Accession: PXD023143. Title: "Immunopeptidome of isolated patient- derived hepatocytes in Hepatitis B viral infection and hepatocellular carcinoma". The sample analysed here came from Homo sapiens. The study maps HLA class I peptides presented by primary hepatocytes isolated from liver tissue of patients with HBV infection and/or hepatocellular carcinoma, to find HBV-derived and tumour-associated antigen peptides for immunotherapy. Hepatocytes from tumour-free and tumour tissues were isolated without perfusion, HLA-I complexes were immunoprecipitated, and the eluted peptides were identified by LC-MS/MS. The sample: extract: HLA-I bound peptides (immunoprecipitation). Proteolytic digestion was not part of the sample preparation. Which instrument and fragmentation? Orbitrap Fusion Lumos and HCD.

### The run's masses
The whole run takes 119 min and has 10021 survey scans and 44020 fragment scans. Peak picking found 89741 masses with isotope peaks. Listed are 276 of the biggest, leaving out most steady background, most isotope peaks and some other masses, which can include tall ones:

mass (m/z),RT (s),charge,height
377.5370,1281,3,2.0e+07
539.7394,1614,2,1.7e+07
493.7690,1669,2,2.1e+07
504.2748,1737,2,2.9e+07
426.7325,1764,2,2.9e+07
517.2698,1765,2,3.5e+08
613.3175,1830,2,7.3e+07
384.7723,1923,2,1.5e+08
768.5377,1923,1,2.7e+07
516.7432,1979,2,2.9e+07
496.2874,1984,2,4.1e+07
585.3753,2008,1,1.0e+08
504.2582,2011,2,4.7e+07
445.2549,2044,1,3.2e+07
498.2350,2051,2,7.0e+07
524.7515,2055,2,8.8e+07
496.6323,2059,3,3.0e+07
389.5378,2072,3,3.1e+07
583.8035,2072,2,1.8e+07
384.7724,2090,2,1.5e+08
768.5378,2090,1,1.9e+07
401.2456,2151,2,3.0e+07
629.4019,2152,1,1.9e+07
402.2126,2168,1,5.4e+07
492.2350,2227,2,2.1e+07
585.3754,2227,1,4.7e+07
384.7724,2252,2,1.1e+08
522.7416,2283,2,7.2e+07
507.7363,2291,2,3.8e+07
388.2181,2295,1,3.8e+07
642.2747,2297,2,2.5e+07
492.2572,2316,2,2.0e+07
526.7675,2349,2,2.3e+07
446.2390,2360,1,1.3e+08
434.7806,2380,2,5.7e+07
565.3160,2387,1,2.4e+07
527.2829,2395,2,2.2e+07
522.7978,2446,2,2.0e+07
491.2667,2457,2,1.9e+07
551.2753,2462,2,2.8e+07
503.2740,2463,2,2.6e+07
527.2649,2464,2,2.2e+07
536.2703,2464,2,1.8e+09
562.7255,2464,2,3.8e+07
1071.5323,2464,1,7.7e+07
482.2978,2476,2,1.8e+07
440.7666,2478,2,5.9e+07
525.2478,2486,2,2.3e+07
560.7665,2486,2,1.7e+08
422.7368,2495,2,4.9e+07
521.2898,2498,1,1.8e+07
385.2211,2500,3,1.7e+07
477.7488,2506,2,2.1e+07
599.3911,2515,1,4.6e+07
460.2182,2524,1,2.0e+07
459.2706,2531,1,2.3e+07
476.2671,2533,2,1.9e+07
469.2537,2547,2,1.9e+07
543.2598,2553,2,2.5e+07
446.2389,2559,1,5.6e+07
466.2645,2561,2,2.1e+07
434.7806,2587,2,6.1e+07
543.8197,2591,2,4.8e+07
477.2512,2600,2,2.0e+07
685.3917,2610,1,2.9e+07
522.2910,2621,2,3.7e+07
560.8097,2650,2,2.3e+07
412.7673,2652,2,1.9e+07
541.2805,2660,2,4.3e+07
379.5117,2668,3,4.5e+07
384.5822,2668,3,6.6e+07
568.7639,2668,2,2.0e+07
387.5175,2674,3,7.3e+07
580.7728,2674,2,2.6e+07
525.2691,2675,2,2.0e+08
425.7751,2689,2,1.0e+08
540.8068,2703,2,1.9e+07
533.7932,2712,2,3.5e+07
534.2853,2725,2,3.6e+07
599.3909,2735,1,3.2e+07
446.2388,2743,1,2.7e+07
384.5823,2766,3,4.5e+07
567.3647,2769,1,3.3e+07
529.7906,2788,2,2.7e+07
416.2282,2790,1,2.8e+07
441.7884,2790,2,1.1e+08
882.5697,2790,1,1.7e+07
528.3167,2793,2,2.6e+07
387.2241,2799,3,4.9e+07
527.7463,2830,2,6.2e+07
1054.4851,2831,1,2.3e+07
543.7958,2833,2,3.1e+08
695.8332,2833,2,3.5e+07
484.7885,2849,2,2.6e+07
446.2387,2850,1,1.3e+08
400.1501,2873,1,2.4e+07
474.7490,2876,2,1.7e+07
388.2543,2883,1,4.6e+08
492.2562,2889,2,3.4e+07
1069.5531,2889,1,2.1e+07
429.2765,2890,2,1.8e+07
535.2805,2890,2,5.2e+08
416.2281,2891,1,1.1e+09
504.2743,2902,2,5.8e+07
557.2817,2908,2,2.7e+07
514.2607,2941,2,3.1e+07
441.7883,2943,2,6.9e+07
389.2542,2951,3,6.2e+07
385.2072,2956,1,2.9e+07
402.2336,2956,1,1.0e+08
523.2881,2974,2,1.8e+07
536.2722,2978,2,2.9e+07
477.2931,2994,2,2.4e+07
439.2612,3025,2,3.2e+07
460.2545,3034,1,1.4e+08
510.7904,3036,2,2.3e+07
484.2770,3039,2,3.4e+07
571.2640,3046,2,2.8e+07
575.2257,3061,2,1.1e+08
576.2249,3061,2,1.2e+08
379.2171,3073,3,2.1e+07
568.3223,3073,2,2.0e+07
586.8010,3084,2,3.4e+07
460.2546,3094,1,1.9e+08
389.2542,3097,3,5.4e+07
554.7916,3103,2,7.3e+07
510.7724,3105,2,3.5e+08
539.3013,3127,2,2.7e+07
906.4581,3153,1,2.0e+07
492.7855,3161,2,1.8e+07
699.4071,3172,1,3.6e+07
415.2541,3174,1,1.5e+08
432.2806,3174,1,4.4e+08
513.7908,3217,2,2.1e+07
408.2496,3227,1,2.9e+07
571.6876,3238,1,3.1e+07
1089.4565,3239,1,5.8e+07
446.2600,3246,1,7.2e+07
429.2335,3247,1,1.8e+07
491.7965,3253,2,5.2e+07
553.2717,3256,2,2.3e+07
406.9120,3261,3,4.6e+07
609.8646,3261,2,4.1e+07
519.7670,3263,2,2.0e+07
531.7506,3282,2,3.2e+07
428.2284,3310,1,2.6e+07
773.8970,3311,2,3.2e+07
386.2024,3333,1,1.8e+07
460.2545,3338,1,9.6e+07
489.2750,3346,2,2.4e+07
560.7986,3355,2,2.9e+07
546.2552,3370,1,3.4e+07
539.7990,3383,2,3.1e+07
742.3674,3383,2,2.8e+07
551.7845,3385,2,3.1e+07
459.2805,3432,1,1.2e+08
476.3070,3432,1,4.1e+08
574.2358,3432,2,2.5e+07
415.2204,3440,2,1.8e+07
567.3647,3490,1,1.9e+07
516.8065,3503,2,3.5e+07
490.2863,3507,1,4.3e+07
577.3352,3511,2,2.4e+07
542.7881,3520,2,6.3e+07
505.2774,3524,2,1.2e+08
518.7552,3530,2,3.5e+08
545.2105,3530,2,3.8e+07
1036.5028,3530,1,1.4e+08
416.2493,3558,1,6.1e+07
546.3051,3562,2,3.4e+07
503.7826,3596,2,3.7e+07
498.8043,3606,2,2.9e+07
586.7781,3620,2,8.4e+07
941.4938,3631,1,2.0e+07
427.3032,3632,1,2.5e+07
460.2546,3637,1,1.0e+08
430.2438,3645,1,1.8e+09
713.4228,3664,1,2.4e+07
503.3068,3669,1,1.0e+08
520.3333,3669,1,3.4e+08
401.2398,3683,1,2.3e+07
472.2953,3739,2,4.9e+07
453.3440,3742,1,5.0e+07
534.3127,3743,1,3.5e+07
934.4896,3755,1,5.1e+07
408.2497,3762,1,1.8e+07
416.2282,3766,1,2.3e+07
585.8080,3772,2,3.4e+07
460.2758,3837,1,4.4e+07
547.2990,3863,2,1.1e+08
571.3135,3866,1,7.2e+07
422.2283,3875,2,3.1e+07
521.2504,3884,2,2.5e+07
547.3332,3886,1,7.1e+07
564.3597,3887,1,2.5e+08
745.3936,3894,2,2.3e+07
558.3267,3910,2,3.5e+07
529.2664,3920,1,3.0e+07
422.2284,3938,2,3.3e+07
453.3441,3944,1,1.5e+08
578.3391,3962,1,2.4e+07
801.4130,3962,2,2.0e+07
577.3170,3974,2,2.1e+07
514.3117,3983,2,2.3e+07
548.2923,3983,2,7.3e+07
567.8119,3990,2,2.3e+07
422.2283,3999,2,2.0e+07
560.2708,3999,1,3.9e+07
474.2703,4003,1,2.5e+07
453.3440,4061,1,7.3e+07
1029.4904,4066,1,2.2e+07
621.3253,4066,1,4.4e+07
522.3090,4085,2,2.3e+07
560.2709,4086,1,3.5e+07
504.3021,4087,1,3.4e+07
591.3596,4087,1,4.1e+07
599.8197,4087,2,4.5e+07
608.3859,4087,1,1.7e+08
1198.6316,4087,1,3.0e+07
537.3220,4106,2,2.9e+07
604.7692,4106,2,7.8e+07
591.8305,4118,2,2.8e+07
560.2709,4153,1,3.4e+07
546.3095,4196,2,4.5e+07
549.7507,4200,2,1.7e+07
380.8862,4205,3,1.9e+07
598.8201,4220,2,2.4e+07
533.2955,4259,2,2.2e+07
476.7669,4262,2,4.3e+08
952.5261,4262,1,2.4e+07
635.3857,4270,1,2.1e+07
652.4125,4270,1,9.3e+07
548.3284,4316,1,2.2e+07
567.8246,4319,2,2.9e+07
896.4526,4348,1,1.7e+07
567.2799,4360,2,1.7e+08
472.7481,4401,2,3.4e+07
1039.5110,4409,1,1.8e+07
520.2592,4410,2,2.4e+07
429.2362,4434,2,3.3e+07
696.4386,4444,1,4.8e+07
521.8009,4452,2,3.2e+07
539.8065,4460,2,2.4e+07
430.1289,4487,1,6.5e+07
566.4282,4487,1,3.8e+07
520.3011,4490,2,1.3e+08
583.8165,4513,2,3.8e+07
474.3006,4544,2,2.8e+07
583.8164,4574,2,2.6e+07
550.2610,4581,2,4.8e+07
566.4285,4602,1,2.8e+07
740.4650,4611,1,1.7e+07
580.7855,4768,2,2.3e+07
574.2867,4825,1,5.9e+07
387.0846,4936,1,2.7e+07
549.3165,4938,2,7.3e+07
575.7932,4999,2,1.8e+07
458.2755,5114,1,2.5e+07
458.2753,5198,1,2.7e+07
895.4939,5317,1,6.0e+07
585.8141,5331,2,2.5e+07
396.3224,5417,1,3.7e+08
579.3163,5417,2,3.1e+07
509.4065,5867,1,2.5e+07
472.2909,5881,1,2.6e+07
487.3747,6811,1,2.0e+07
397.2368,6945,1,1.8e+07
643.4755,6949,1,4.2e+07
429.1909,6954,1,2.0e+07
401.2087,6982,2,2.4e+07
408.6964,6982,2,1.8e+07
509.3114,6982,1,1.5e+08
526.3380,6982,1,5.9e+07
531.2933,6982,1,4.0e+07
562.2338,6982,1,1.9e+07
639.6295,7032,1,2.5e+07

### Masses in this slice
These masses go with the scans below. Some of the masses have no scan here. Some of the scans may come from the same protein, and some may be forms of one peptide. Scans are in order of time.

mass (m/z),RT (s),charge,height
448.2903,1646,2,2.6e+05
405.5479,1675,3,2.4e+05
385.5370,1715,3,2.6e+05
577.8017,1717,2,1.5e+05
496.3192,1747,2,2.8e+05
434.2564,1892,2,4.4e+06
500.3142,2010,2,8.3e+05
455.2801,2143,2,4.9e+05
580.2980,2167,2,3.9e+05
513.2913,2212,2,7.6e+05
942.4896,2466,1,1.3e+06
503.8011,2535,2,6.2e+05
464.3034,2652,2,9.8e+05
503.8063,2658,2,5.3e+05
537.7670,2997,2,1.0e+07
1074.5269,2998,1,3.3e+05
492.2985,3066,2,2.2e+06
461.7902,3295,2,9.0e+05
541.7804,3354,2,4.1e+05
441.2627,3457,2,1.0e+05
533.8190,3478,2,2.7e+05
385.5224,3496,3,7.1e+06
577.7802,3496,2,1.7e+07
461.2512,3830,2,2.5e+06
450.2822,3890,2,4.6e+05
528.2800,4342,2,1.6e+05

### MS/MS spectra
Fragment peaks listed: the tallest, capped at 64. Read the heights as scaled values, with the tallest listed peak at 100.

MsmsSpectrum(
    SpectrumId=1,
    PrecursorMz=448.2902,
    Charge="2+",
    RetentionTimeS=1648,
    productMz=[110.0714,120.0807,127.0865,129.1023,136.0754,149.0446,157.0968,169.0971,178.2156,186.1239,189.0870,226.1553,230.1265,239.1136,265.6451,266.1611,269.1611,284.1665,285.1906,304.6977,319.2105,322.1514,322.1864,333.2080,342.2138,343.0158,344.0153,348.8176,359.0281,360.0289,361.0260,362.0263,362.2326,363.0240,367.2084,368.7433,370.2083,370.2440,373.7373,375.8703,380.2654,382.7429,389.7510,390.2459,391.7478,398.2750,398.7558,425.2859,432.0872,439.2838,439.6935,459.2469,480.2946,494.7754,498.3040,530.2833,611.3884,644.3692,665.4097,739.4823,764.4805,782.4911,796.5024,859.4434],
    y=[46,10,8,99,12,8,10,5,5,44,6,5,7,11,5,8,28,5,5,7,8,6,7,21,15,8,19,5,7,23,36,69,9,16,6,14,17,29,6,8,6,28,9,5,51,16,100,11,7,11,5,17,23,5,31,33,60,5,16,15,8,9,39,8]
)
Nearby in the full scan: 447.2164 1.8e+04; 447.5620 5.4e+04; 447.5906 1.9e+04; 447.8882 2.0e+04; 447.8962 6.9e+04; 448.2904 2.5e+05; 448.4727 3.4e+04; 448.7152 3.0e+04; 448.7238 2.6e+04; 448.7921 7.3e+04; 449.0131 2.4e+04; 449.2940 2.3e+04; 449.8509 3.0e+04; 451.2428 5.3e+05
Call: VGKLKTHL [confident, 99%]
Protein: Homocysteine-responsive endoplasmic reticulum-resident ubiquitin-like domain member 2 protein (HERPUD2, Q9BSE4)
Assignments:
ion	m/z
y2	269.1611
y3	370.2083
y4	498.3040
y5	611.3884
y6	739.4823
y6++	370.2440
y7	796.5024
y7++	398.7558
b2	157.0968
b3	285.1906
b4	398.2750
b7	764.4805
b7++	382.7429
y4-H2O	480.2946
y7-H2O++	389.7510
y7-NH3++	390.2459
b4-H2O	380.2654
b7-H2O++	373.7373
a2	129.1023
precursor-H2O++	439.2838
internal GK	186.1239
internal TH	239.1136
internal KTH	367.2084
immonium H	110.0714

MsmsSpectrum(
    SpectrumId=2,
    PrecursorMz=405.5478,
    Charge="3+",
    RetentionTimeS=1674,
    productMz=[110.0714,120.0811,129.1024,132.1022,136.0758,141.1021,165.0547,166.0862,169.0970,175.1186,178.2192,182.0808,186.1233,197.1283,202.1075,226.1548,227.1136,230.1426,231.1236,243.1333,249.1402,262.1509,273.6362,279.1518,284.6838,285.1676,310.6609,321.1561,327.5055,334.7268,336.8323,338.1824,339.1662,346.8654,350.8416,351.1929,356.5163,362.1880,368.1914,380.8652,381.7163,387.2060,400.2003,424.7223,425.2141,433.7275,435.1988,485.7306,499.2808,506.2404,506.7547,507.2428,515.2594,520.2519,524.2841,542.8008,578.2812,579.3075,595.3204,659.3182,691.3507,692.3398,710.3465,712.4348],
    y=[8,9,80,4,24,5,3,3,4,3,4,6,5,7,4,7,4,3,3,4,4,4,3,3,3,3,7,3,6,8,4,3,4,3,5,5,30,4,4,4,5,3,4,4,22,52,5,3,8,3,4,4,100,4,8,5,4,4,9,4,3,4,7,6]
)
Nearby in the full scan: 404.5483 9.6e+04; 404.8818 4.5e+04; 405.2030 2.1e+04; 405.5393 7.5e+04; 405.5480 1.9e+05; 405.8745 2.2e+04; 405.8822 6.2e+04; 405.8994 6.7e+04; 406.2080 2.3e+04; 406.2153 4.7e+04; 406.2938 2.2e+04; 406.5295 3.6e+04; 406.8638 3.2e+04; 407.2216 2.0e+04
Call: GKYRDAVSRY [confident, 99%]
Protein: Tetratricopeptide repeat protein 9C (TTC9C, Q8N5M4)
Assignments:
ion	m/z
y1	182.0808
y2	338.1824
y3	425.2141
y4	524.2841
y5	595.3204
y6	710.3465
y7++	433.7275
y8++	515.2594
y9++	579.3075
b2	186.1233
b5++	310.6609
b6	691.3507
y2-NH3	321.1561
y6-H2O	692.3398
y7-H2O++	424.7223
b2-NH3	169.0970
internal YRD	435.1988
immonium Y	136.0758

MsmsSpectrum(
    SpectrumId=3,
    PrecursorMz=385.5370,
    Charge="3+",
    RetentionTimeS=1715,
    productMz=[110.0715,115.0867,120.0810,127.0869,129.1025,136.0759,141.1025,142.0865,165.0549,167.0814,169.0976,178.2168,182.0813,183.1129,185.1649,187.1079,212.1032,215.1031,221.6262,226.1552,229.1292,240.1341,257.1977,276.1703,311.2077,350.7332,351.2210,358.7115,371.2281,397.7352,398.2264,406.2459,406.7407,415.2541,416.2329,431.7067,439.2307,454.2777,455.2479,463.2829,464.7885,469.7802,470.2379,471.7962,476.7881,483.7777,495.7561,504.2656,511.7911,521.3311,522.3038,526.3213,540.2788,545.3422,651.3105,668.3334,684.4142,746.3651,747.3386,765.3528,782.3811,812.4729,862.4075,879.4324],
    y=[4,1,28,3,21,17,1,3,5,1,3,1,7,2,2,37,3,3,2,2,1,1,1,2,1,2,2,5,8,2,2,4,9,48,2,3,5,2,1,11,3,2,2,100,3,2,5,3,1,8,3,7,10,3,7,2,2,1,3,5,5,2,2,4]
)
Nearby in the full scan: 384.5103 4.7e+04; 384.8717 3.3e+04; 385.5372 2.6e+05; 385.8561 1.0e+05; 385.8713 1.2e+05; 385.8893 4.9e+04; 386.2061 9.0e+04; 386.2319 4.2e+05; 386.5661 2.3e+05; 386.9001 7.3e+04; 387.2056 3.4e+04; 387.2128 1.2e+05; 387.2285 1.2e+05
Call: FKPNQTRTY [confident, 99%]
Protein: Diphosphoinositol polyphosphate phosphohydrolase 2 (NUDT4, Q9NZJ9) (or a close relative)
Assignments:
ion	m/z
y1	182.0813
y3	439.2307
y4	540.2788
y5	668.3334
y6	782.3811
y7	879.4324
y8++	504.2656
b2	276.1703
y5-NH3	651.3105
y6-NH3	765.3528
y7-NH3	862.4075
y7-NH3++	431.7067
y8-NH3++	495.7561
b4-NH3	470.2379
immonium F	120.0810
immonium Y	136.0759

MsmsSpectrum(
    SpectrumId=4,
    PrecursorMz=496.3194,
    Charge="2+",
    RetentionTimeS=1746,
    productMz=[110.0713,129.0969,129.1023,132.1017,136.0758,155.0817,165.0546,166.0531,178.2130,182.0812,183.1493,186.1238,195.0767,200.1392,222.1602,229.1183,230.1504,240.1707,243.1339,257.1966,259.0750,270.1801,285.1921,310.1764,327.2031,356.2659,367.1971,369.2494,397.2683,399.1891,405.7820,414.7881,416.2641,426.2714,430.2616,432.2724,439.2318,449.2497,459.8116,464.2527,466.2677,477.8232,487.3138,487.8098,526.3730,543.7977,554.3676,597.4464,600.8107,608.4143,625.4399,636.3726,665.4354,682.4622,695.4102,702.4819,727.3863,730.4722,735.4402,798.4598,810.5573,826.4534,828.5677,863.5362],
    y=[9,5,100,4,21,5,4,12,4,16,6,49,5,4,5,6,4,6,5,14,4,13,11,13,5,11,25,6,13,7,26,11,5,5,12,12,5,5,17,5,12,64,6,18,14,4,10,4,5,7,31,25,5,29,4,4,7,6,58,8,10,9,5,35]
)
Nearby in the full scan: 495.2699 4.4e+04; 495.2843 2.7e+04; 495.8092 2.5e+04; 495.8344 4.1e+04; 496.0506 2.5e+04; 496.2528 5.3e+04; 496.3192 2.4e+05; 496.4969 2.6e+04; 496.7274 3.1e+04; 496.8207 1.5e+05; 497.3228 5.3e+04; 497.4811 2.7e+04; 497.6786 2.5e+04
Call: KKVGIVGKY [confident, 99%]
Protein: Large ribosomal subunit protein eL43 (RPL37A, P61513)
Assignments:
ion	m/z
y1	182.0812
y2	310.1764
y3	367.1971
y4	466.2677
y6	636.3726
y7	735.4402
y8	863.5362
y8++	432.2724
b2	257.1966
b3	356.2659
b5	526.3730
b6	625.4399
b7	682.4622
b8	810.5573
b8++	405.7820
b2-NH3	240.1707
b6-NH3	608.4143
b7-NH3	665.4354
b8-NH3++	397.2683
a6	597.4464
precursor-H2O++	487.3138
precursor-NH3++	487.8098
internal GK	186.1238
internal VGI	270.1801
internal KVG	285.1921
internal GIVG	327.2031
internal VGIV	369.2494
immonium Y	136.0758

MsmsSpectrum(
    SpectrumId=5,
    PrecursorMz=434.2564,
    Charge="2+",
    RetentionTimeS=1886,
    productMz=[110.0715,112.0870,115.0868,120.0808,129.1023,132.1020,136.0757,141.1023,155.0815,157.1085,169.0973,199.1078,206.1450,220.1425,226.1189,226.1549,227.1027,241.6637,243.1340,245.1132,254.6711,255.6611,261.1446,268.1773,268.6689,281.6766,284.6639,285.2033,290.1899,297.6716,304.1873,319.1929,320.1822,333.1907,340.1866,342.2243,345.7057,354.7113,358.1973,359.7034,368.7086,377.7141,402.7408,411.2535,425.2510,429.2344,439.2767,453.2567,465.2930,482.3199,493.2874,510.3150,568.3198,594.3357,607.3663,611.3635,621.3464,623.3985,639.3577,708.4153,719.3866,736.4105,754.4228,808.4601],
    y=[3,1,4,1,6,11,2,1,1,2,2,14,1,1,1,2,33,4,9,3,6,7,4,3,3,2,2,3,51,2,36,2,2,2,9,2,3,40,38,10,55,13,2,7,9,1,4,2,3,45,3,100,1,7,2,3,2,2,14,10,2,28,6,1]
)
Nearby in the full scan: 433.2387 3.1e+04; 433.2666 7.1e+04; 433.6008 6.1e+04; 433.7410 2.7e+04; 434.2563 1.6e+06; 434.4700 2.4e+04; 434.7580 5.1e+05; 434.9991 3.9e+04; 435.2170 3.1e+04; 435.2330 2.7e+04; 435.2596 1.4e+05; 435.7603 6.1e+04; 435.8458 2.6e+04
Call: RKGPAPEL [confident, 99%]
Protein: Splicing factor 3B subunit 2 (SF3B2, Q13435)
Assignments:
ion	m/z
y1	132.1020
y2	261.1446
y3	358.1973
y4	429.2344
b2	285.2033
b3	342.2243
b4	439.2767
b4++	220.1425
b5	510.3150
b5++	255.6611
b6	607.3663
b6++	304.1873
b7	736.4105
b7++	368.7086
y2-H2O	243.1340
y3-H2O	340.1866
b2-NH3	268.1773
b5-NH3	493.2874
b7-NH3	719.3866
b7-H2O++	359.7034
a5	482.3199
a7	708.4153
precursor-H2O++	425.2510
internal PA-CO	141.1023
internal GP	155.0815
internal PA	169.0973
internal PE-CO	199.1078
internal GPA	226.1189
internal PE	227.1027
immonium R-NH3	112.0870

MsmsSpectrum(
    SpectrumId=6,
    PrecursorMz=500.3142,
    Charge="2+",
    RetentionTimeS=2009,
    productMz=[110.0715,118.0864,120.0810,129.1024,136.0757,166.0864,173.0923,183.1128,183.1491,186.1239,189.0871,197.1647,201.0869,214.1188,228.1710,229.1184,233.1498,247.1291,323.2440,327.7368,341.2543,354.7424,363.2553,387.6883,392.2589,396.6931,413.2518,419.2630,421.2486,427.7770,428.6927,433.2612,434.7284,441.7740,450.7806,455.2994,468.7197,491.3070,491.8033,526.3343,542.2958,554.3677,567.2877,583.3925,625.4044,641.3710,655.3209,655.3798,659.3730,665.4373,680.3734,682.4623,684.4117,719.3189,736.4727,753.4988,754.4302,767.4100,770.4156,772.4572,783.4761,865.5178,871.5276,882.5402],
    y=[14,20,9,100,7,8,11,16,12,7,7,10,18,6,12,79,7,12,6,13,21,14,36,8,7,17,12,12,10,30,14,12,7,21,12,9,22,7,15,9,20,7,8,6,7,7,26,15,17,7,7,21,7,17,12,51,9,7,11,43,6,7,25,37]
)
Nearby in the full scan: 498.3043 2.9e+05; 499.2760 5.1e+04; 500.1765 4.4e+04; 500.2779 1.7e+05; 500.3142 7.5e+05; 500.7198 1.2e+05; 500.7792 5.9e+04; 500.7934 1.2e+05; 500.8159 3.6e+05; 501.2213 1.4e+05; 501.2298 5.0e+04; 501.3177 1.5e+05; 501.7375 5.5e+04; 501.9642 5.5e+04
Call: KVIKNVAEV [confident, 99%]
Protein: Cytochrome P450 2E1 (CYP2E1, P05181)
Assignments:
ion	m/z
y1	118.0864
y2	247.1291
y6	659.3730
y7	772.4572
y8	871.5276
b2	228.1710
b3	341.2543
b5	583.3925
b6	682.4623
b7	753.4988
b8	882.5402
b8++	441.7740
y2-H2O	229.1184
b3-H2O	323.2440
b6-NH3	665.4373
b7-NH3	736.4727
b8-NH3	865.5178
b8-NH3++	433.2612
precursor-H2O++	491.3070
precursor-NH3++	491.8033
internal AE-CO	173.0923
internal NV-CO	186.1239
internal AE	201.0869
internal NV	214.1188
internal KNVA	413.2518
internal VIKN	455.2994

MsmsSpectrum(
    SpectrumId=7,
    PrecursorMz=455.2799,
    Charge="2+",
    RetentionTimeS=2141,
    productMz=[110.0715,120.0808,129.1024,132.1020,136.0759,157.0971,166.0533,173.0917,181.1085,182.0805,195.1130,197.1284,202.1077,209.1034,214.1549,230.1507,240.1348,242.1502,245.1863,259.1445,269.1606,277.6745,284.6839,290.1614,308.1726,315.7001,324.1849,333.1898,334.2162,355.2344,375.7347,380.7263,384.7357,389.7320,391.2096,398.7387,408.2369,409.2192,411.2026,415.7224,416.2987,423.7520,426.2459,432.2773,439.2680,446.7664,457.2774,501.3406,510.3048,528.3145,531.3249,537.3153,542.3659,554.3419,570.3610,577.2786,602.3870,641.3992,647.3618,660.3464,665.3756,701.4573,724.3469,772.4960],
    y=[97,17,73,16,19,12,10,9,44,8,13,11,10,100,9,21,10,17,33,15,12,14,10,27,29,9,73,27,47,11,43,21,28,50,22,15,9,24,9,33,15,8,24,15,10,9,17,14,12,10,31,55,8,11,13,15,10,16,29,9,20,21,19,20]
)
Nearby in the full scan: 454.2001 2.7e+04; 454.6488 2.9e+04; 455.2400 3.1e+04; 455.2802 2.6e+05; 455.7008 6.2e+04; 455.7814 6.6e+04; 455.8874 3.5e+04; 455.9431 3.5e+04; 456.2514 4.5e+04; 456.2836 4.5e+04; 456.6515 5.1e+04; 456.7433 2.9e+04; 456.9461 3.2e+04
Call: HAVTKQLL [confident, 99%]
Protein: 2-hydroxyacyl-CoA lyase 1 (HACL1, Q9UJ83)
Assignments:
ion	m/z
y1	132.1020
y2	245.1863
y4	501.3406
y5	602.3870
y6	701.4573
y7	772.4960
b2	209.1034
b3	308.1726
b4	409.2192
b5	537.3153
b5++	269.1606
b6	665.3756
b6++	333.1898
b7++	389.7320
y3-H2O	355.2344
b3-H2O	290.1614
b4-H2O	391.2096
b6-H2O	647.3618
b6-H2O++	324.1849
b7-H2O++	380.7263
a2	181.1085
precursor-NH3++	446.7664
internal QL-CO	214.1549
internal TK	230.1507
internal QL	242.1502
internal VTKQ	457.2774
immonium H	110.0715

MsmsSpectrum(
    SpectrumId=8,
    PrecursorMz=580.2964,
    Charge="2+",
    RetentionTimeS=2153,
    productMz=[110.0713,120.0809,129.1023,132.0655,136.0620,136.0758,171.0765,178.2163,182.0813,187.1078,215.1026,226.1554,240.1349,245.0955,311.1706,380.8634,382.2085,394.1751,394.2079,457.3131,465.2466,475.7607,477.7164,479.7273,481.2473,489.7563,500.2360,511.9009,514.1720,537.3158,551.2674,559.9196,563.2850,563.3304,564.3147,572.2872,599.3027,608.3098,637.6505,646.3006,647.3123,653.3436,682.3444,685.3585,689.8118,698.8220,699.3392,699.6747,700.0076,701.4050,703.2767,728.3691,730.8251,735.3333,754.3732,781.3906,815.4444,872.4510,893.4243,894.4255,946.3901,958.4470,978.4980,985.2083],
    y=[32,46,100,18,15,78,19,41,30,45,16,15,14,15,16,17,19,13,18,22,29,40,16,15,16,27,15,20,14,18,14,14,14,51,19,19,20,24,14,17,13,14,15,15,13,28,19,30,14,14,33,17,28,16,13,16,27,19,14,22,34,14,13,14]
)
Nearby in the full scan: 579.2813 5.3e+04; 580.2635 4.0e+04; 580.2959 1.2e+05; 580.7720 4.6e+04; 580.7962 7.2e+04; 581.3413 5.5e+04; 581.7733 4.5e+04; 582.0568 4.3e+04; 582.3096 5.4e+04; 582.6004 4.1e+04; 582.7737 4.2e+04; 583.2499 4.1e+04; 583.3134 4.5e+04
Call: KKSLPM[+15.9949]NYY [fairly confident, 95%]
Protein: 2-hydroxyacyl-CoA lyase 1 (HACL1, Q9UJ83)
Assignments:
ion	m/z
y1	182.0813
y5	703.2767
b4	457.3131
b6	701.4050
b7	815.4444
b8	978.4980
b8++	489.7563
b8-NH3++	481.2473
immonium Y	136.0758

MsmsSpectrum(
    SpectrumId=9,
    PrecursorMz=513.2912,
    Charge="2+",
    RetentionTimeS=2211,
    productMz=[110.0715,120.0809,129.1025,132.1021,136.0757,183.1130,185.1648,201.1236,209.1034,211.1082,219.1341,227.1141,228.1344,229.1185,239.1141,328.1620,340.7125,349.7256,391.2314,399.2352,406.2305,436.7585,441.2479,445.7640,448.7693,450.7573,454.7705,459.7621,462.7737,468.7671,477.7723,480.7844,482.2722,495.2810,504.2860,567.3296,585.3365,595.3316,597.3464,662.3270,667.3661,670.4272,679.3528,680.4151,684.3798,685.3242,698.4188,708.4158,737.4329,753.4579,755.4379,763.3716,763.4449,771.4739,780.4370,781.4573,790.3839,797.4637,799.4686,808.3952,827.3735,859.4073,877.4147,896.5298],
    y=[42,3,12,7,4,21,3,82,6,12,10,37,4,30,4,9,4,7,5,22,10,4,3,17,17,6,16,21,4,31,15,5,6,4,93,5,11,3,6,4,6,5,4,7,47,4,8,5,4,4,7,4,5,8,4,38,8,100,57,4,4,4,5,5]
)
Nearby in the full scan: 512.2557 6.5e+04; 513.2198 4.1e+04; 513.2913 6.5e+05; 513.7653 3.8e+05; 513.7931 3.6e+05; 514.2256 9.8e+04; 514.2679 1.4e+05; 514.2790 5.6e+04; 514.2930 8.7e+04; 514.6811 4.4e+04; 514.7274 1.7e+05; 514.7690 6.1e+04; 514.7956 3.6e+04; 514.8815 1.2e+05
Call: EVISRITHA [confident, 99%]
Protein: Cholesterol transporter ABCA5 (ABCA5, Q8WWZ7)
Assignments:
ion	m/z
y2	227.1141
y3	328.1620
y4	441.2479
y5	597.3464
y6	684.3798
y7	797.4637
y7++	399.2352
y8	896.5298
y8++	448.7693
b2	229.1185
b5	585.3365
b6	698.4188
b7	799.4686
b8++	468.7671
y2-H2O	209.1034
y7-NH3	780.4370
b2-H2O	211.1082
b5-H2O	567.3296
b6-H2O	680.4151
b6-H2O++	340.7125
b7-H2O	781.4573
b7-H2O++	391.2314
b8-H2O++	459.7621
a2	201.1236
a6	670.4272
a7	771.4739
precursor-H2O++	504.2860
internal TH	239.1141
immonium H	110.0715

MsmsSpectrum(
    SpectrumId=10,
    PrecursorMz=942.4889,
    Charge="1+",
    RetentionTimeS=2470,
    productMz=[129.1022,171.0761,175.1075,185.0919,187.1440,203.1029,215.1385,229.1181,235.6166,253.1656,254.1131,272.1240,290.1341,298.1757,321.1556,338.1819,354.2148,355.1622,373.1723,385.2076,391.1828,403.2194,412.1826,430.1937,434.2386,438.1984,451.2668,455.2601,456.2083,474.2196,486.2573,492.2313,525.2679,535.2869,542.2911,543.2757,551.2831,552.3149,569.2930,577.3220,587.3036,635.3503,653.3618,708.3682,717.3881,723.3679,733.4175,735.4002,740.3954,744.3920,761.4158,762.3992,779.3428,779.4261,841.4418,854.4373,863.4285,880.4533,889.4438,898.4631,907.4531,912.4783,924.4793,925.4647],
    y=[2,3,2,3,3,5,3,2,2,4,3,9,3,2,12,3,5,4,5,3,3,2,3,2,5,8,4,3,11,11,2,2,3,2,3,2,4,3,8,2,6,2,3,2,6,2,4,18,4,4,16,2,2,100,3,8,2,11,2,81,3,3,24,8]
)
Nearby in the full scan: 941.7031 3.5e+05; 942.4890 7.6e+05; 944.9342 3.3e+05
Call: TTSTTLRY [confident, 99%]
Protein: Cytochrome P450 2E1 (CYP2E1, P05181) (or a close relative)
Assignments:
ion	m/z
y2	338.1819
y3	451.2668
y4	552.3149
y5	653.3618
y6	740.3954
y7	841.4418
b2	203.1029
b3	290.1341
b4	391.1828
b5	492.2313
b7	761.4158
y4-NH3	535.2869
y5-H2O	635.3503
y6-NH3	723.3679
b4-H2O	373.1723
b5-H2O	474.2196
b6-H2O	587.3036
b7-NH3	744.3920
a2	175.1075
a7	733.4175
precursor-H2O	924.4793
precursor-NH3	925.4647
internal STTL	403.2194

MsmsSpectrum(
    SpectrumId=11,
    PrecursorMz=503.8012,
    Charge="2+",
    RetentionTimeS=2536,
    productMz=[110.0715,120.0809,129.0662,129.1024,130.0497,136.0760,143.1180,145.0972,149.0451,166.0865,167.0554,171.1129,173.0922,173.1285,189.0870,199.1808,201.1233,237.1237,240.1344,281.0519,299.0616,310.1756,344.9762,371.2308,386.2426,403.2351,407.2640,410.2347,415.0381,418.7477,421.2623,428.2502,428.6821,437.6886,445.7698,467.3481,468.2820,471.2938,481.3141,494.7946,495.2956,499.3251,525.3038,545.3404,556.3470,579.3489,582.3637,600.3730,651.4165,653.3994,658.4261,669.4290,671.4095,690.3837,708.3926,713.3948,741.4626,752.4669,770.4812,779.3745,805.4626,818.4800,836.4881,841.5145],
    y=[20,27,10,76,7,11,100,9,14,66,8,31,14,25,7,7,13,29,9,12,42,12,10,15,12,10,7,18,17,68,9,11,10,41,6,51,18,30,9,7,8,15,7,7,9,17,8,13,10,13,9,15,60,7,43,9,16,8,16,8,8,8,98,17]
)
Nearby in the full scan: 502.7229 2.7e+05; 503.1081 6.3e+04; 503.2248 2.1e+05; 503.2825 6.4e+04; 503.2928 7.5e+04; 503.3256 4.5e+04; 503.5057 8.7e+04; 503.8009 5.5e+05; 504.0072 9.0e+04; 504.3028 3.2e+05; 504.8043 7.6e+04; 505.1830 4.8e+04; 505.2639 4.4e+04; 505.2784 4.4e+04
Call: AVKEKITAF [confident, 99%]
Protein: Very long-chain specific acyl-CoA dehydrogenase, mitochondrial (ACADVL, P49748)
Assignments:
ion	m/z
y1	166.0865
y2	237.1237
y5	579.3489
y6	708.3926
y7	836.4881
y7++	418.7477
y8++	468.2820
b2	171.1129
b4	428.2502
b5	556.3470
b6	669.4290
b7	770.4812
b8	841.5145
b8++	421.2623
y6-H2O	690.3837
y7-H2O	818.4800
b6-H2O	651.4165
b7-H2O	752.4669
a2	143.1180
precursor-H2O++	494.7946
internal TA-CO	145.0972
internal TA	173.0922
internal EKI	371.2308
internal KEK	386.2426
internal KEKI	499.3251
immonium F	120.0809
precursor-H2O++ iso1	495.2956

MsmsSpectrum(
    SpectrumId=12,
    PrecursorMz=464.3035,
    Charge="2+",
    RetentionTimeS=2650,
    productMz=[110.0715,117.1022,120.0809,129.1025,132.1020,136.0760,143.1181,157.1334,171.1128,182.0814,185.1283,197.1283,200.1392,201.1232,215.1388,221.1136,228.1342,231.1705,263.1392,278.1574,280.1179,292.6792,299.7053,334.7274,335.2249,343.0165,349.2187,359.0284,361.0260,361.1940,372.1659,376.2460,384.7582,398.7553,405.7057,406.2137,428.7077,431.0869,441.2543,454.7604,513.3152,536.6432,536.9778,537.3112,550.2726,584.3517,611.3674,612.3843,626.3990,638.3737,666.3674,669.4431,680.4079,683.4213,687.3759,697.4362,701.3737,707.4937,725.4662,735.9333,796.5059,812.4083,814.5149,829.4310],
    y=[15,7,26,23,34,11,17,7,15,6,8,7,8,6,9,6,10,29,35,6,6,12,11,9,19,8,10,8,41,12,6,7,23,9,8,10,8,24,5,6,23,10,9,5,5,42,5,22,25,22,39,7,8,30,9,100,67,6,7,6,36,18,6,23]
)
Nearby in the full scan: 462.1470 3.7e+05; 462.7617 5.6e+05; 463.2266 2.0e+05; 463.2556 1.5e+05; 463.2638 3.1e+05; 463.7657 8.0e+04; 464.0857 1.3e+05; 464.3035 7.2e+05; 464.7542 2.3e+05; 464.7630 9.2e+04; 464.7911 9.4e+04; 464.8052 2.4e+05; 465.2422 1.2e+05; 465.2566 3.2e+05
Call: KKNAAIAVL [fairly confident, 95%]
Protein: Double-stranded RNA-binding protein Staufen homolog 1 (STAU1, O95793)
Assignments:
ion	m/z
y1	132.1020
y2	231.1705
b5	513.3152
b6	626.3990
b7	697.4362
b7++	349.2187
b8	796.5059
b8++	398.7553
b7-NH3	680.4079
a7	669.4431

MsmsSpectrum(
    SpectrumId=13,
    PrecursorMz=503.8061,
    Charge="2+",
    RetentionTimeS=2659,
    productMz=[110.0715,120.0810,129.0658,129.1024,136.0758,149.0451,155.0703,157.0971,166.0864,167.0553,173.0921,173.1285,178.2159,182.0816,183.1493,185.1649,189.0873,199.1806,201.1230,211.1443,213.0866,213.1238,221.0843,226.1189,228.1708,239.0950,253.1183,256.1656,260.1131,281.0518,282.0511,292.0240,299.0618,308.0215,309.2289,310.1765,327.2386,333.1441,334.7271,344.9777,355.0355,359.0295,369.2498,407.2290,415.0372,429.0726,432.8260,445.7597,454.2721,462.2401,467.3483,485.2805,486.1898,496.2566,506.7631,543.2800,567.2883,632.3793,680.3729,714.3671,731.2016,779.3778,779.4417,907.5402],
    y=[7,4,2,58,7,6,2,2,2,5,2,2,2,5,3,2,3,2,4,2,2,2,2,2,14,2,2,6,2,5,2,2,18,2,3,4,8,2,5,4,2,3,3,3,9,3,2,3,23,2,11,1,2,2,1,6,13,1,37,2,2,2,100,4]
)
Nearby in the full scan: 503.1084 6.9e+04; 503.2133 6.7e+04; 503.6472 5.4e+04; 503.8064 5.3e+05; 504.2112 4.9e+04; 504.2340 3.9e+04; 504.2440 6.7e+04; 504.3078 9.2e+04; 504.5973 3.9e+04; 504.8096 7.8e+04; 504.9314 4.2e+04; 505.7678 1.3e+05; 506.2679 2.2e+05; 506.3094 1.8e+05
Call: VKVLSRASF [confident, 99%]
Protein: Sesquipedalian-2 (PHETA2, Q6ICB4)
Assignments:
ion	m/z
y1	166.0864
y2	253.1183
y5	567.2883
y6	680.3729
y7	779.4417
y8	907.5402
y8++	454.2721
b2	228.1708
b3	327.2386
y8-NH3++	445.7597
b2-NH3	211.1443
b3-H2O	309.2289
internal LS-CO	173.1285
internal LS	201.1230
immonium F	120.0810

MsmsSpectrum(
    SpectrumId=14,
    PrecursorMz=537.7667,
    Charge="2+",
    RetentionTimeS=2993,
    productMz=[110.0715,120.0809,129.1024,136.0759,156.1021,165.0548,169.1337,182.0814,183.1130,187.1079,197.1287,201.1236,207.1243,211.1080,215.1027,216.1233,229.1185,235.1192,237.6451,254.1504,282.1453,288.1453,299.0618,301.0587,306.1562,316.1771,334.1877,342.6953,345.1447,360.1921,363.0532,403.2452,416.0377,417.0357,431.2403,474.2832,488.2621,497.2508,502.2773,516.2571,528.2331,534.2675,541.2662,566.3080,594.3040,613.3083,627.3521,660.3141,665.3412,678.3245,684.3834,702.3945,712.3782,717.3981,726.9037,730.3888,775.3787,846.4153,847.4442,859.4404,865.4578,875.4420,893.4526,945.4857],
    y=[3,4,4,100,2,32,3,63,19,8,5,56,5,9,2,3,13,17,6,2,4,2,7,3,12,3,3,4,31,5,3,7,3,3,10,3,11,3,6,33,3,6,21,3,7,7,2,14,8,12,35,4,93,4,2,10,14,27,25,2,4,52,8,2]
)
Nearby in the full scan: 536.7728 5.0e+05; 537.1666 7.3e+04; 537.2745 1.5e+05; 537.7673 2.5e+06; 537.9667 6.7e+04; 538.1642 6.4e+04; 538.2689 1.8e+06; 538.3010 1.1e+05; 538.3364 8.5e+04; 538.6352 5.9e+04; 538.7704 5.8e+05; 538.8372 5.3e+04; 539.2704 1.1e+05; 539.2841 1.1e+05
Call: EVAPHPVYY [confident, 99%]
Protein: Phosphatidylinositol 4,5-bisphosphate 3-kinase catalytic subunit delta isoform (PIK3CD, O00329)
Assignments:
ion	m/z
y1	182.0814
y2	345.1447
y4	541.2662
y5	678.3245
y6	775.3787
y7	846.4153
y8	945.4857
b2	229.1185
b5	534.2675
b7	730.3888
b8	893.4526
b2-H2O	211.1080
b3-H2O	282.1453
b5-H2O	516.2571
b6-H2O	613.3083
b7-H2O	712.3782
b8-H2O	875.4420
a2	201.1236
a7	702.3945
a8	865.4578
internal PV-CO	169.1337
internal PV	197.1287
internal PH-CO	207.1243
internal PH	235.1192
internal APH	306.1562
internal HPV	334.1877
internal PVY	360.1921
internal PHPV	431.2403
internal HPVY	497.2508
internal PHPVY	594.3040
immonium H	110.0715
immonium Y	136.0759

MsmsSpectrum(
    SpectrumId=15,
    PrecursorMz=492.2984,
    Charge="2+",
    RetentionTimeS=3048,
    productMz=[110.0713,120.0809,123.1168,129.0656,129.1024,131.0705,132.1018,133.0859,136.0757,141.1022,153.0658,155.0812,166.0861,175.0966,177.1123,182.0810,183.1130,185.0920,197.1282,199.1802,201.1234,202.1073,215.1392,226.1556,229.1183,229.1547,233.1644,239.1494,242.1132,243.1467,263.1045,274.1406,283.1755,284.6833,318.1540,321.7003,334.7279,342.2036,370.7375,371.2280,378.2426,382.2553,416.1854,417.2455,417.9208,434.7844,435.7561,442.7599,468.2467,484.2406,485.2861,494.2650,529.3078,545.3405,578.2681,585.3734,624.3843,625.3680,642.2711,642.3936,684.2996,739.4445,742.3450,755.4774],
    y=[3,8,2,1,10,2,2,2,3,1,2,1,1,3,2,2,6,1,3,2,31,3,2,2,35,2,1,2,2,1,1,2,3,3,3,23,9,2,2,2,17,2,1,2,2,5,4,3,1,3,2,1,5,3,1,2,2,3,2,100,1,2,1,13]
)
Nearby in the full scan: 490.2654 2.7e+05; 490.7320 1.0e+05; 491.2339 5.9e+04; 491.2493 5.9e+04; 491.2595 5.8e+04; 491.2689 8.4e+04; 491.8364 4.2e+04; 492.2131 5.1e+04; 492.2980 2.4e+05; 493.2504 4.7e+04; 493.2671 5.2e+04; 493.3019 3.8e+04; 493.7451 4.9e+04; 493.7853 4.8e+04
Call: DLLPKREL [fairly confident, 95%]
Protein: Cleavage and polyadenylation specificity factor subunit 6 (CPSF6, Q16630)
Assignments:
ion	m/z
y1	132.1018
y3	417.2455
y4	545.3405
y5	642.3936
y5++	321.7003
y6	755.4774
y6++	378.2426
y7++	434.7844
b2	229.1183
b3	342.2036
y5-H2O	624.3843
y5-NH3	625.3680
a2	201.1234
internal PK	226.1556
internal PKR	382.2553

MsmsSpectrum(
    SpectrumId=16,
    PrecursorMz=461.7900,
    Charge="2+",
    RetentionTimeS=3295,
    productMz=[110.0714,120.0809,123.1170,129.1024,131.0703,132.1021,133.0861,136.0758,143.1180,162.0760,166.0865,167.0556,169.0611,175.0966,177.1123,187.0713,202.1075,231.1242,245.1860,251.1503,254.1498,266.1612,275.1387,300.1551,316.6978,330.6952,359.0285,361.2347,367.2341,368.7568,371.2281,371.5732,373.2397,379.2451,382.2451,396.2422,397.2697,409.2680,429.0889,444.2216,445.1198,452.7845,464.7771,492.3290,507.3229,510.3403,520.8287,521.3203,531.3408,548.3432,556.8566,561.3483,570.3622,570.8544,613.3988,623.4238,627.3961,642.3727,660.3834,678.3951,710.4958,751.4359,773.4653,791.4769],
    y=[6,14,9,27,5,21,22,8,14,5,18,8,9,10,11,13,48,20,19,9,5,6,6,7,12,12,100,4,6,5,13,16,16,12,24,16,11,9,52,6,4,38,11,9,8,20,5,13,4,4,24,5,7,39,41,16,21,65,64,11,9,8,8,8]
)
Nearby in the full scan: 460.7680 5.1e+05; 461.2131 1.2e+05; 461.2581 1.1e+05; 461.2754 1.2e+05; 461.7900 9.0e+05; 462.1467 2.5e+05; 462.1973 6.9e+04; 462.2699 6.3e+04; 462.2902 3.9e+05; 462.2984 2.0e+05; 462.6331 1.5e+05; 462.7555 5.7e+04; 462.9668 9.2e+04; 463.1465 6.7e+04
Call: EGLIKHIL [confident, 99%]
Protein: Inositol polyphosphate 5-phosphatase OCRL (OCRL, Q01968)
Assignments:
ion	m/z
y1	132.1021
y2	245.1860
y3	382.2451
y4	510.3403
y5	623.4238
y6++	368.7568
y7++	397.2697
b2	187.0713
b3	300.1551
b6	678.3951
b7	791.4769
b7++	396.2422
y4-H2O	492.3290
b2-H2O	169.0611
b6-H2O	660.3834
b6-H2O++	330.6952
b7-H2O	773.4653
precursor-H2O++	452.7845
internal IKH	379.2451
immonium H	110.0714

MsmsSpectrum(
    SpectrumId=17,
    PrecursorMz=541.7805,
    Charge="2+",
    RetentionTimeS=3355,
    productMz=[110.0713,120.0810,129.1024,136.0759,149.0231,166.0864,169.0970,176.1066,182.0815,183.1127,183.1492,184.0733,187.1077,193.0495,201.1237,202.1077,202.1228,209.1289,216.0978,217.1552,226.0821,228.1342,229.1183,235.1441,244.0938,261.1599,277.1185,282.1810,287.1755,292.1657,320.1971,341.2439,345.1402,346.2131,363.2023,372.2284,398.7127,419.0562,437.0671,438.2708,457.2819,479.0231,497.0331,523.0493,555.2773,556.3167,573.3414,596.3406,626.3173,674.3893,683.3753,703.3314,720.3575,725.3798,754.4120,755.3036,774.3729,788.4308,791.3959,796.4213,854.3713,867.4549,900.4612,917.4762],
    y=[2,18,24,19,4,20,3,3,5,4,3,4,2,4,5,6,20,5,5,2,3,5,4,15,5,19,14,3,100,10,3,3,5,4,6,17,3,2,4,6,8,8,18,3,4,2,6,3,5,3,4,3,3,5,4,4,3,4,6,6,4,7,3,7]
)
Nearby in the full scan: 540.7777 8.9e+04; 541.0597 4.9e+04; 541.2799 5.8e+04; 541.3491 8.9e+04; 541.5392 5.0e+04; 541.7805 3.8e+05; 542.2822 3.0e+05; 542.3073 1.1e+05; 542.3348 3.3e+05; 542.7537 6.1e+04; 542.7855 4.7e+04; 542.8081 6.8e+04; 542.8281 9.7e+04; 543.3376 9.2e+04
Call: YKAPITNEF [confident, 99%]
Protein: Nuclear protein AMMECR1 (AMMECR1, Q9Y4X0)
Assignments:
ion	m/z
y1	166.0864
y6	720.3575
y7	791.3959
b2	292.1657
b3	363.2023
b5	573.3414
b5++	287.1755
b6	674.3893
b7	788.4308
b8	917.4762
y2-H2O	277.1185
y6-NH3	703.3314
y7-NH3	774.3729
b5-NH3	556.3167
internal AP	169.0970
internal TN	216.0978
internal NE-H2O	226.0821
internal NE	244.0938
internal API	282.1810
internal TNE	345.1402
internal PITNE	555.2773
immonium F	120.0810
immonium Y	136.0759

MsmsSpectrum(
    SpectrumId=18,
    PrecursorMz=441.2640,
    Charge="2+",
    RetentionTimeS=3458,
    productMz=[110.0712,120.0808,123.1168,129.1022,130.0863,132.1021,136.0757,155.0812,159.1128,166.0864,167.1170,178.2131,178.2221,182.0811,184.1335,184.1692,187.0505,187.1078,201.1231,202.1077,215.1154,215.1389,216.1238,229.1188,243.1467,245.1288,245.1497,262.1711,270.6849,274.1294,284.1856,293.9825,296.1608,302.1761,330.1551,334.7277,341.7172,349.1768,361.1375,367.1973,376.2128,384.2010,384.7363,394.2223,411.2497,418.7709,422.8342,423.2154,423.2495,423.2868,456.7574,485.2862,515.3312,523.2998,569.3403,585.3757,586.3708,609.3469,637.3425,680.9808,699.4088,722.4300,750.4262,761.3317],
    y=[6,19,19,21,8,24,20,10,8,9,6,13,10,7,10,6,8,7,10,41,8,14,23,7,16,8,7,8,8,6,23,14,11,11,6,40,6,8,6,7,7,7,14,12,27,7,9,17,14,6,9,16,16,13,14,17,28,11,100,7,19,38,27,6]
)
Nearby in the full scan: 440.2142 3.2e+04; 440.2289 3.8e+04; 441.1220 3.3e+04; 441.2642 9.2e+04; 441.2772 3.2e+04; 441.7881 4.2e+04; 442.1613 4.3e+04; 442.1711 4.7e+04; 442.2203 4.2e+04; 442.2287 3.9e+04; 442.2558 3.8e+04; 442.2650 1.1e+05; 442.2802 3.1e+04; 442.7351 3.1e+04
Call: none found

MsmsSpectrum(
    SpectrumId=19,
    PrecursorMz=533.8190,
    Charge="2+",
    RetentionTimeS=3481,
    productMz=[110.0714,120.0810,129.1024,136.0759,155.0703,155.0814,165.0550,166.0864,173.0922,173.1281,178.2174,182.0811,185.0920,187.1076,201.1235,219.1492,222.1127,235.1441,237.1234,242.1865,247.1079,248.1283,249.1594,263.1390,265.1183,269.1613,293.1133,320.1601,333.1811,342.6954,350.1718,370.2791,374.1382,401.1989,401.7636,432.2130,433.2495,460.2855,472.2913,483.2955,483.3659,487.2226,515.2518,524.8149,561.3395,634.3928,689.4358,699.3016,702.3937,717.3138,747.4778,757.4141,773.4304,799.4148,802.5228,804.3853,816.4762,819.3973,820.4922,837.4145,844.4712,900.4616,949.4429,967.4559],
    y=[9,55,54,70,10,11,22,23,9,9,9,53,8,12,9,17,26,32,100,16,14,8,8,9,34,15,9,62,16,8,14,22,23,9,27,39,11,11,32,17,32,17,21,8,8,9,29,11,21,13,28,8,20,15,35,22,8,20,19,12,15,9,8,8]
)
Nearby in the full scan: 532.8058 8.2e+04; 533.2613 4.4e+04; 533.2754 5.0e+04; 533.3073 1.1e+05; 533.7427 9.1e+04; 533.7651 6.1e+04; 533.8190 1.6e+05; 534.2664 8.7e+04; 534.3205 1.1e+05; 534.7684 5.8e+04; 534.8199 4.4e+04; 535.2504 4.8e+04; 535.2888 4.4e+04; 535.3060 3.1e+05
Call: TYLKKIPGF [confident, 99%]
Protein: Serine incorporator 3 (SERINC3, Q13530)
Assignments:
ion	m/z
y1	166.0864
y3	320.1601
y4	433.2495
y5	561.3395
y6	689.4358
y7	802.5228
y7++	401.7636
y8++	483.2955
b2	265.1183
b5	634.3928
b6	747.4778
b2-H2O	247.1079
a2	237.1234
precursor-H2O++	524.8149
internal LKK	370.2791
internal LKKI	483.3659
immonium F	120.0810
immonium Y	136.0759

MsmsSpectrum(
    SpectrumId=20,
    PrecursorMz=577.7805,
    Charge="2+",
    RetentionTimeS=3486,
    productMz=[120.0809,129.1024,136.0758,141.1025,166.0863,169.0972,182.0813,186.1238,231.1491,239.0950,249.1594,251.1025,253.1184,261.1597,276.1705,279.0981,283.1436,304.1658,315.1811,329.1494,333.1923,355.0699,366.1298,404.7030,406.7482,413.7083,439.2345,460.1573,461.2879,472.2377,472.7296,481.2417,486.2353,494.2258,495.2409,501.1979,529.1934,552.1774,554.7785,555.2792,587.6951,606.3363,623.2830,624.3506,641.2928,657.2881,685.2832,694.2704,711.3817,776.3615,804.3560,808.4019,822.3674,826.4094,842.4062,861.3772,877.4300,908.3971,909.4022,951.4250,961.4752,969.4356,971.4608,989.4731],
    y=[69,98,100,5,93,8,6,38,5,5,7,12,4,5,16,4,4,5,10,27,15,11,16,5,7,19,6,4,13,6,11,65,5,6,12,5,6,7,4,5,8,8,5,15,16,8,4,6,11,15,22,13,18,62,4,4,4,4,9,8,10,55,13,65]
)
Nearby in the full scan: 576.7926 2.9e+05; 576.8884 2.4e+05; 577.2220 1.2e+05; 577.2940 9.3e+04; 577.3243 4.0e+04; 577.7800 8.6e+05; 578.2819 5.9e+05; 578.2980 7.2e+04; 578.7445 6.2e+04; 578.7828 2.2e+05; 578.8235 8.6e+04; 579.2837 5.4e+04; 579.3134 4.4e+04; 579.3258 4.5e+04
Call: GKFKYSDYF [confident, 99%]
Protein: Cytochrome P450 2E1 (CYP2E1, P05181)
Assignments:
ion	m/z
y1	166.0863
y2	329.1494
y5	694.2704
y6	822.3674
y7	969.4356
b2	186.1238
b3	333.1923
b4	461.2879
b4++	231.1491
b5	624.3506
b6	711.3817
b7	826.4094
b7++	413.7083
b8	989.4731
b8++	495.2409
y6-H2O	804.3560
y7-H2O	951.4250
b2-NH3	169.0972
b3-H2O	315.1811
b5-H2O	606.3363
b5-NH3++	304.1658
b7-H2O	808.4019
b7-H2O++	404.7030
b8-H2O	971.4608
b8-H2O++	486.2353
a8	961.4752
internal YS	251.1025
internal KF	276.1705
internal DY	279.0981
internal YSD	366.1298
internal FKY	439.2345
internal KYSD	494.2258
internal YSDY	529.1934
immonium F	120.0809
immonium Y	136.0758

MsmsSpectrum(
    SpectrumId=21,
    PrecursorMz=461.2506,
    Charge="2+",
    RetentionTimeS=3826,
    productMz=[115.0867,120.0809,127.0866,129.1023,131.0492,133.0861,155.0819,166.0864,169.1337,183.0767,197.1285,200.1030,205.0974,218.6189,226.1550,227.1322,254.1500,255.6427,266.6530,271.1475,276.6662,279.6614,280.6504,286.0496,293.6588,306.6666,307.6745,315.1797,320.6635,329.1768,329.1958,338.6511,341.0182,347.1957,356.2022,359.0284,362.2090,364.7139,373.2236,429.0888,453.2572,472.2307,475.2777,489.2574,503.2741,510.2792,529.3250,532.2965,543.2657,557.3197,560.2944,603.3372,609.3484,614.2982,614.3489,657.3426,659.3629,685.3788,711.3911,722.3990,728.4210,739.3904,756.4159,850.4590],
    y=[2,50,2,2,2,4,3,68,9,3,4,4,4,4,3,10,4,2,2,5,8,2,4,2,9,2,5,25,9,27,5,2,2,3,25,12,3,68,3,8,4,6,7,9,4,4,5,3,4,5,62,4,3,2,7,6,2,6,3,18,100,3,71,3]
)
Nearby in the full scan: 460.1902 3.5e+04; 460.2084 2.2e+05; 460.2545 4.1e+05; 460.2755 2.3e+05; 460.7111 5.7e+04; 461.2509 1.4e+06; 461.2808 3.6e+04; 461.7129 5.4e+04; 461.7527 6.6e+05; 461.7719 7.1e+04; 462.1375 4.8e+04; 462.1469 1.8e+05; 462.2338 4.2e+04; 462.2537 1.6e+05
Call: AQRFGPVF [confident, 99%]
Protein: Cytochrome P450 2E1 (CYP2E1, P05181)
Assignments:
ion	m/z
y1	166.0864
y3	362.2090
y6	722.3990
y7	850.4590
b2	200.1030
b3	356.2022
b4	503.2741
b5	560.2944
b5++	280.6504
b6	657.3426
b6++	329.1768
b7	756.4159
b2-NH3	183.0767
b5-NH3	543.2657
b6-NH3++	320.6635
b7-NH3	739.3904
a4	475.2777
a5	532.2965
a7	728.4210
internal GP-CO	127.0866
internal GP	155.0819
internal PV-CO	169.1337
internal PV	197.1285
internal FG	205.0974
internal GPV	254.1500
internal QRFG	489.2574
immonium F	120.0809

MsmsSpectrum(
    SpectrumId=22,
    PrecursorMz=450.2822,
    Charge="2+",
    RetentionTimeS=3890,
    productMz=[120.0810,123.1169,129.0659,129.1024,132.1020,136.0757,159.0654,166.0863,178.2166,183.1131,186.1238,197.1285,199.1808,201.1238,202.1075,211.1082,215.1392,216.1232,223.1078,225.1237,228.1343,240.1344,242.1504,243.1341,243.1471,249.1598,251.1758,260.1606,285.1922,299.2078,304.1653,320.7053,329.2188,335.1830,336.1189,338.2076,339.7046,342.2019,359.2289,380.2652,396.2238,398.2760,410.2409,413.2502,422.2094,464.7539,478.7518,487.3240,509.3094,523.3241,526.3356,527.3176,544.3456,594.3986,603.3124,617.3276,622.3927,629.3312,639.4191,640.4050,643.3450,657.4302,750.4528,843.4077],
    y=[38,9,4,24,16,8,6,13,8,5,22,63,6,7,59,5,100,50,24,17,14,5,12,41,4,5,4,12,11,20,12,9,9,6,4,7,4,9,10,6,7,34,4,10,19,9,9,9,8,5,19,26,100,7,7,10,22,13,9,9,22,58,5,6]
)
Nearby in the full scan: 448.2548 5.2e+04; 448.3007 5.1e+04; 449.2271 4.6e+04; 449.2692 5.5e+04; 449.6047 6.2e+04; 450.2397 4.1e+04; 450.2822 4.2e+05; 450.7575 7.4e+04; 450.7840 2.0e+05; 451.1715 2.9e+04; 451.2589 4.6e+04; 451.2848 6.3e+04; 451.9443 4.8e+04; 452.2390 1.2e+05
Call: ELLGKVQL [confident, 98%]
Protein: Extended synaptotagmin-1 (ESYT1, Q9BSJ8)
Assignments:
ion	m/z
y1	132.1020
y2	260.1606
y3	359.2289
y4	487.3240
y5	544.3456
y6	657.4302
y6++	329.2188
b2	243.1341
b6	640.4050
b6++	320.7053
y2-H2O	242.1504
y3-NH3	342.2019
y5-NH3	527.3176
b2-H2O	225.1237
b3-H2O	338.2076
b5-H2O	523.3241
b6-H2O	622.3927
b7-H2O	750.4528
a2	215.1392
internal GK	186.1238
internal VQ	228.1343
internal GKV	285.1922
internal LGK	299.2078
internal LGKV	398.2760
internal GKVQ	413.2502

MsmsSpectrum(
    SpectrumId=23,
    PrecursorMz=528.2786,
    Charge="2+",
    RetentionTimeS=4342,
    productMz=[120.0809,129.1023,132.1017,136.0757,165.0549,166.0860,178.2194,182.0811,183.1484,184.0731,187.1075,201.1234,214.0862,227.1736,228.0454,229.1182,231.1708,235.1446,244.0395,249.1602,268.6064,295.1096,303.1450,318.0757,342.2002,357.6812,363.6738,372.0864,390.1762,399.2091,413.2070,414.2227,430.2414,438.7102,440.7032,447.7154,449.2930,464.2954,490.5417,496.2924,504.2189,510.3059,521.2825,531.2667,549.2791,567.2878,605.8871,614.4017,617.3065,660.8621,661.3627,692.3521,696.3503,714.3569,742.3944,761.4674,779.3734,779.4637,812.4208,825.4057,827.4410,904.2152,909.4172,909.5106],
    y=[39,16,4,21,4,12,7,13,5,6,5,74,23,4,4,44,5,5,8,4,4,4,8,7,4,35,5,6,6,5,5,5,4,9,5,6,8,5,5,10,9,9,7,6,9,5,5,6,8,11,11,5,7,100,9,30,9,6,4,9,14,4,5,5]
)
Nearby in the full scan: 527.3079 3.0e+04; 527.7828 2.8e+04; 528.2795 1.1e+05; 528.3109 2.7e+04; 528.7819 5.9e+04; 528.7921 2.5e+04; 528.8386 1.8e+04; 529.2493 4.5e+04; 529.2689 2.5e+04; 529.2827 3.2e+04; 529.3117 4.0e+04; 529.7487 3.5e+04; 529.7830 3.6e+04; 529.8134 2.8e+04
Call: DIIPINSHF [confident, 98%]
Protein: Inositol polyphosphate 5-phosphatase OCRL (OCRL, Q01968)
Assignments:
ion	m/z
y1	166.0860
y2	303.1450
y3	390.1762
y4	504.2189
y5	617.3065
y6	714.3569
y6++	357.6812
y7	827.4410
y7++	414.2227
b2	229.1182
b3	342.2002
y6-H2O	696.3503
a2	201.1234
internal II	227.1736
internal PINSH	549.2791
immonium F	120.0809

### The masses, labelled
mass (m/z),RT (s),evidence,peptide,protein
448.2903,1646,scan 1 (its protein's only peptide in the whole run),VGKLKTHL,HERPUD2 (rests on one peptide)
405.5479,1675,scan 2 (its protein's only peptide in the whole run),GKYRDAVSRY,TTC9C (rests on one peptide)
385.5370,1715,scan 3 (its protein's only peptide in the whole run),FKPNQTRTY,NUDT4 (or a close relative) (rests on one peptide)
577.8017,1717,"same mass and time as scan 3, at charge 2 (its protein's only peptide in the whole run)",FKPNQTRTY,NUDT4 (or a close relative) (rests on one peptide)
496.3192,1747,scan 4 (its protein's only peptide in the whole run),KKVGIVGKY,RPL37A (rests on one peptide)
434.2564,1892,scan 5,RKGPAPEL,SF3B2
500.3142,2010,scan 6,KVIKNVAEV,CYP2E1
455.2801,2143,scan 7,HAVTKQLL,HACL1
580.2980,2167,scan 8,KKSLPM[+15.9949]NYY,HACL1
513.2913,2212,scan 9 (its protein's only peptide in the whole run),EVISRITHA,ABCA5 (rests on one peptide)
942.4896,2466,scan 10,TTSTTLRY,CYP2E1 (or a close relative)
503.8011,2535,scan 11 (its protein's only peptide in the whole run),AVKEKITAF,ACADVL (rests on one peptide)
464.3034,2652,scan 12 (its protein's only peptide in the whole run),KKNAAIAVL,STAU1 (rests on one peptide)
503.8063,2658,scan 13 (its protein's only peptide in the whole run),VKVLSRASF,PHETA2 (rests on one peptide)
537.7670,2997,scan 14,EVAPHPVYY,PIK3CD
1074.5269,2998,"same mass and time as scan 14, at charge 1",EVAPHPVYY,PIK3CD
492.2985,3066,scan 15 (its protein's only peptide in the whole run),DLLPKREL,CPSF6 (rests on one peptide)
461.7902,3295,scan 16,EGLIKHIL,OCRL
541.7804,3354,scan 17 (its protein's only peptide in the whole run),YKAPITNEF,AMMECR1 (rests on one peptide)
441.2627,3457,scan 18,no label,-
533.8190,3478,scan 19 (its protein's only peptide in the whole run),TYLKKIPGF,SERINC3 (rests on one peptide)
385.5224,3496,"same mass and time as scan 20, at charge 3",GKFKYSDYF,CYP2E1
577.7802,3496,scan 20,GKFKYSDYF,CYP2E1
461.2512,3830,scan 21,AQRFGPVF,CYP2E1
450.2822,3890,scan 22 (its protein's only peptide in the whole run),ELLGKVQL,ESYT1 (rests on one peptide)
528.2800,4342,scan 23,DIIPINSHF,OCRL

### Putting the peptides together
- Scans 6, 10, 20 and 21: 4 peptides of Cytochrome P450 2E1 (CYP2E1, P05181). These scans cover residues 61-68, 234-242, 303-310 and 419-427 of its 493 residues. 1 of the peptides could also come from a close relative.
- Scans 7 and 8: 2 peptides of 2-hydroxyacyl-CoA lyase 1 (HACL1, Q9UJ83). These scans cover residues 326-333 and 370-378 of its 578 residues.
- Scans 16 and 23: 2 peptides of Inositol polyphosphate 5-phosphatase OCRL (OCRL, Q01968). These scans cover residues 54-62 and 220-227 of its 901 residues.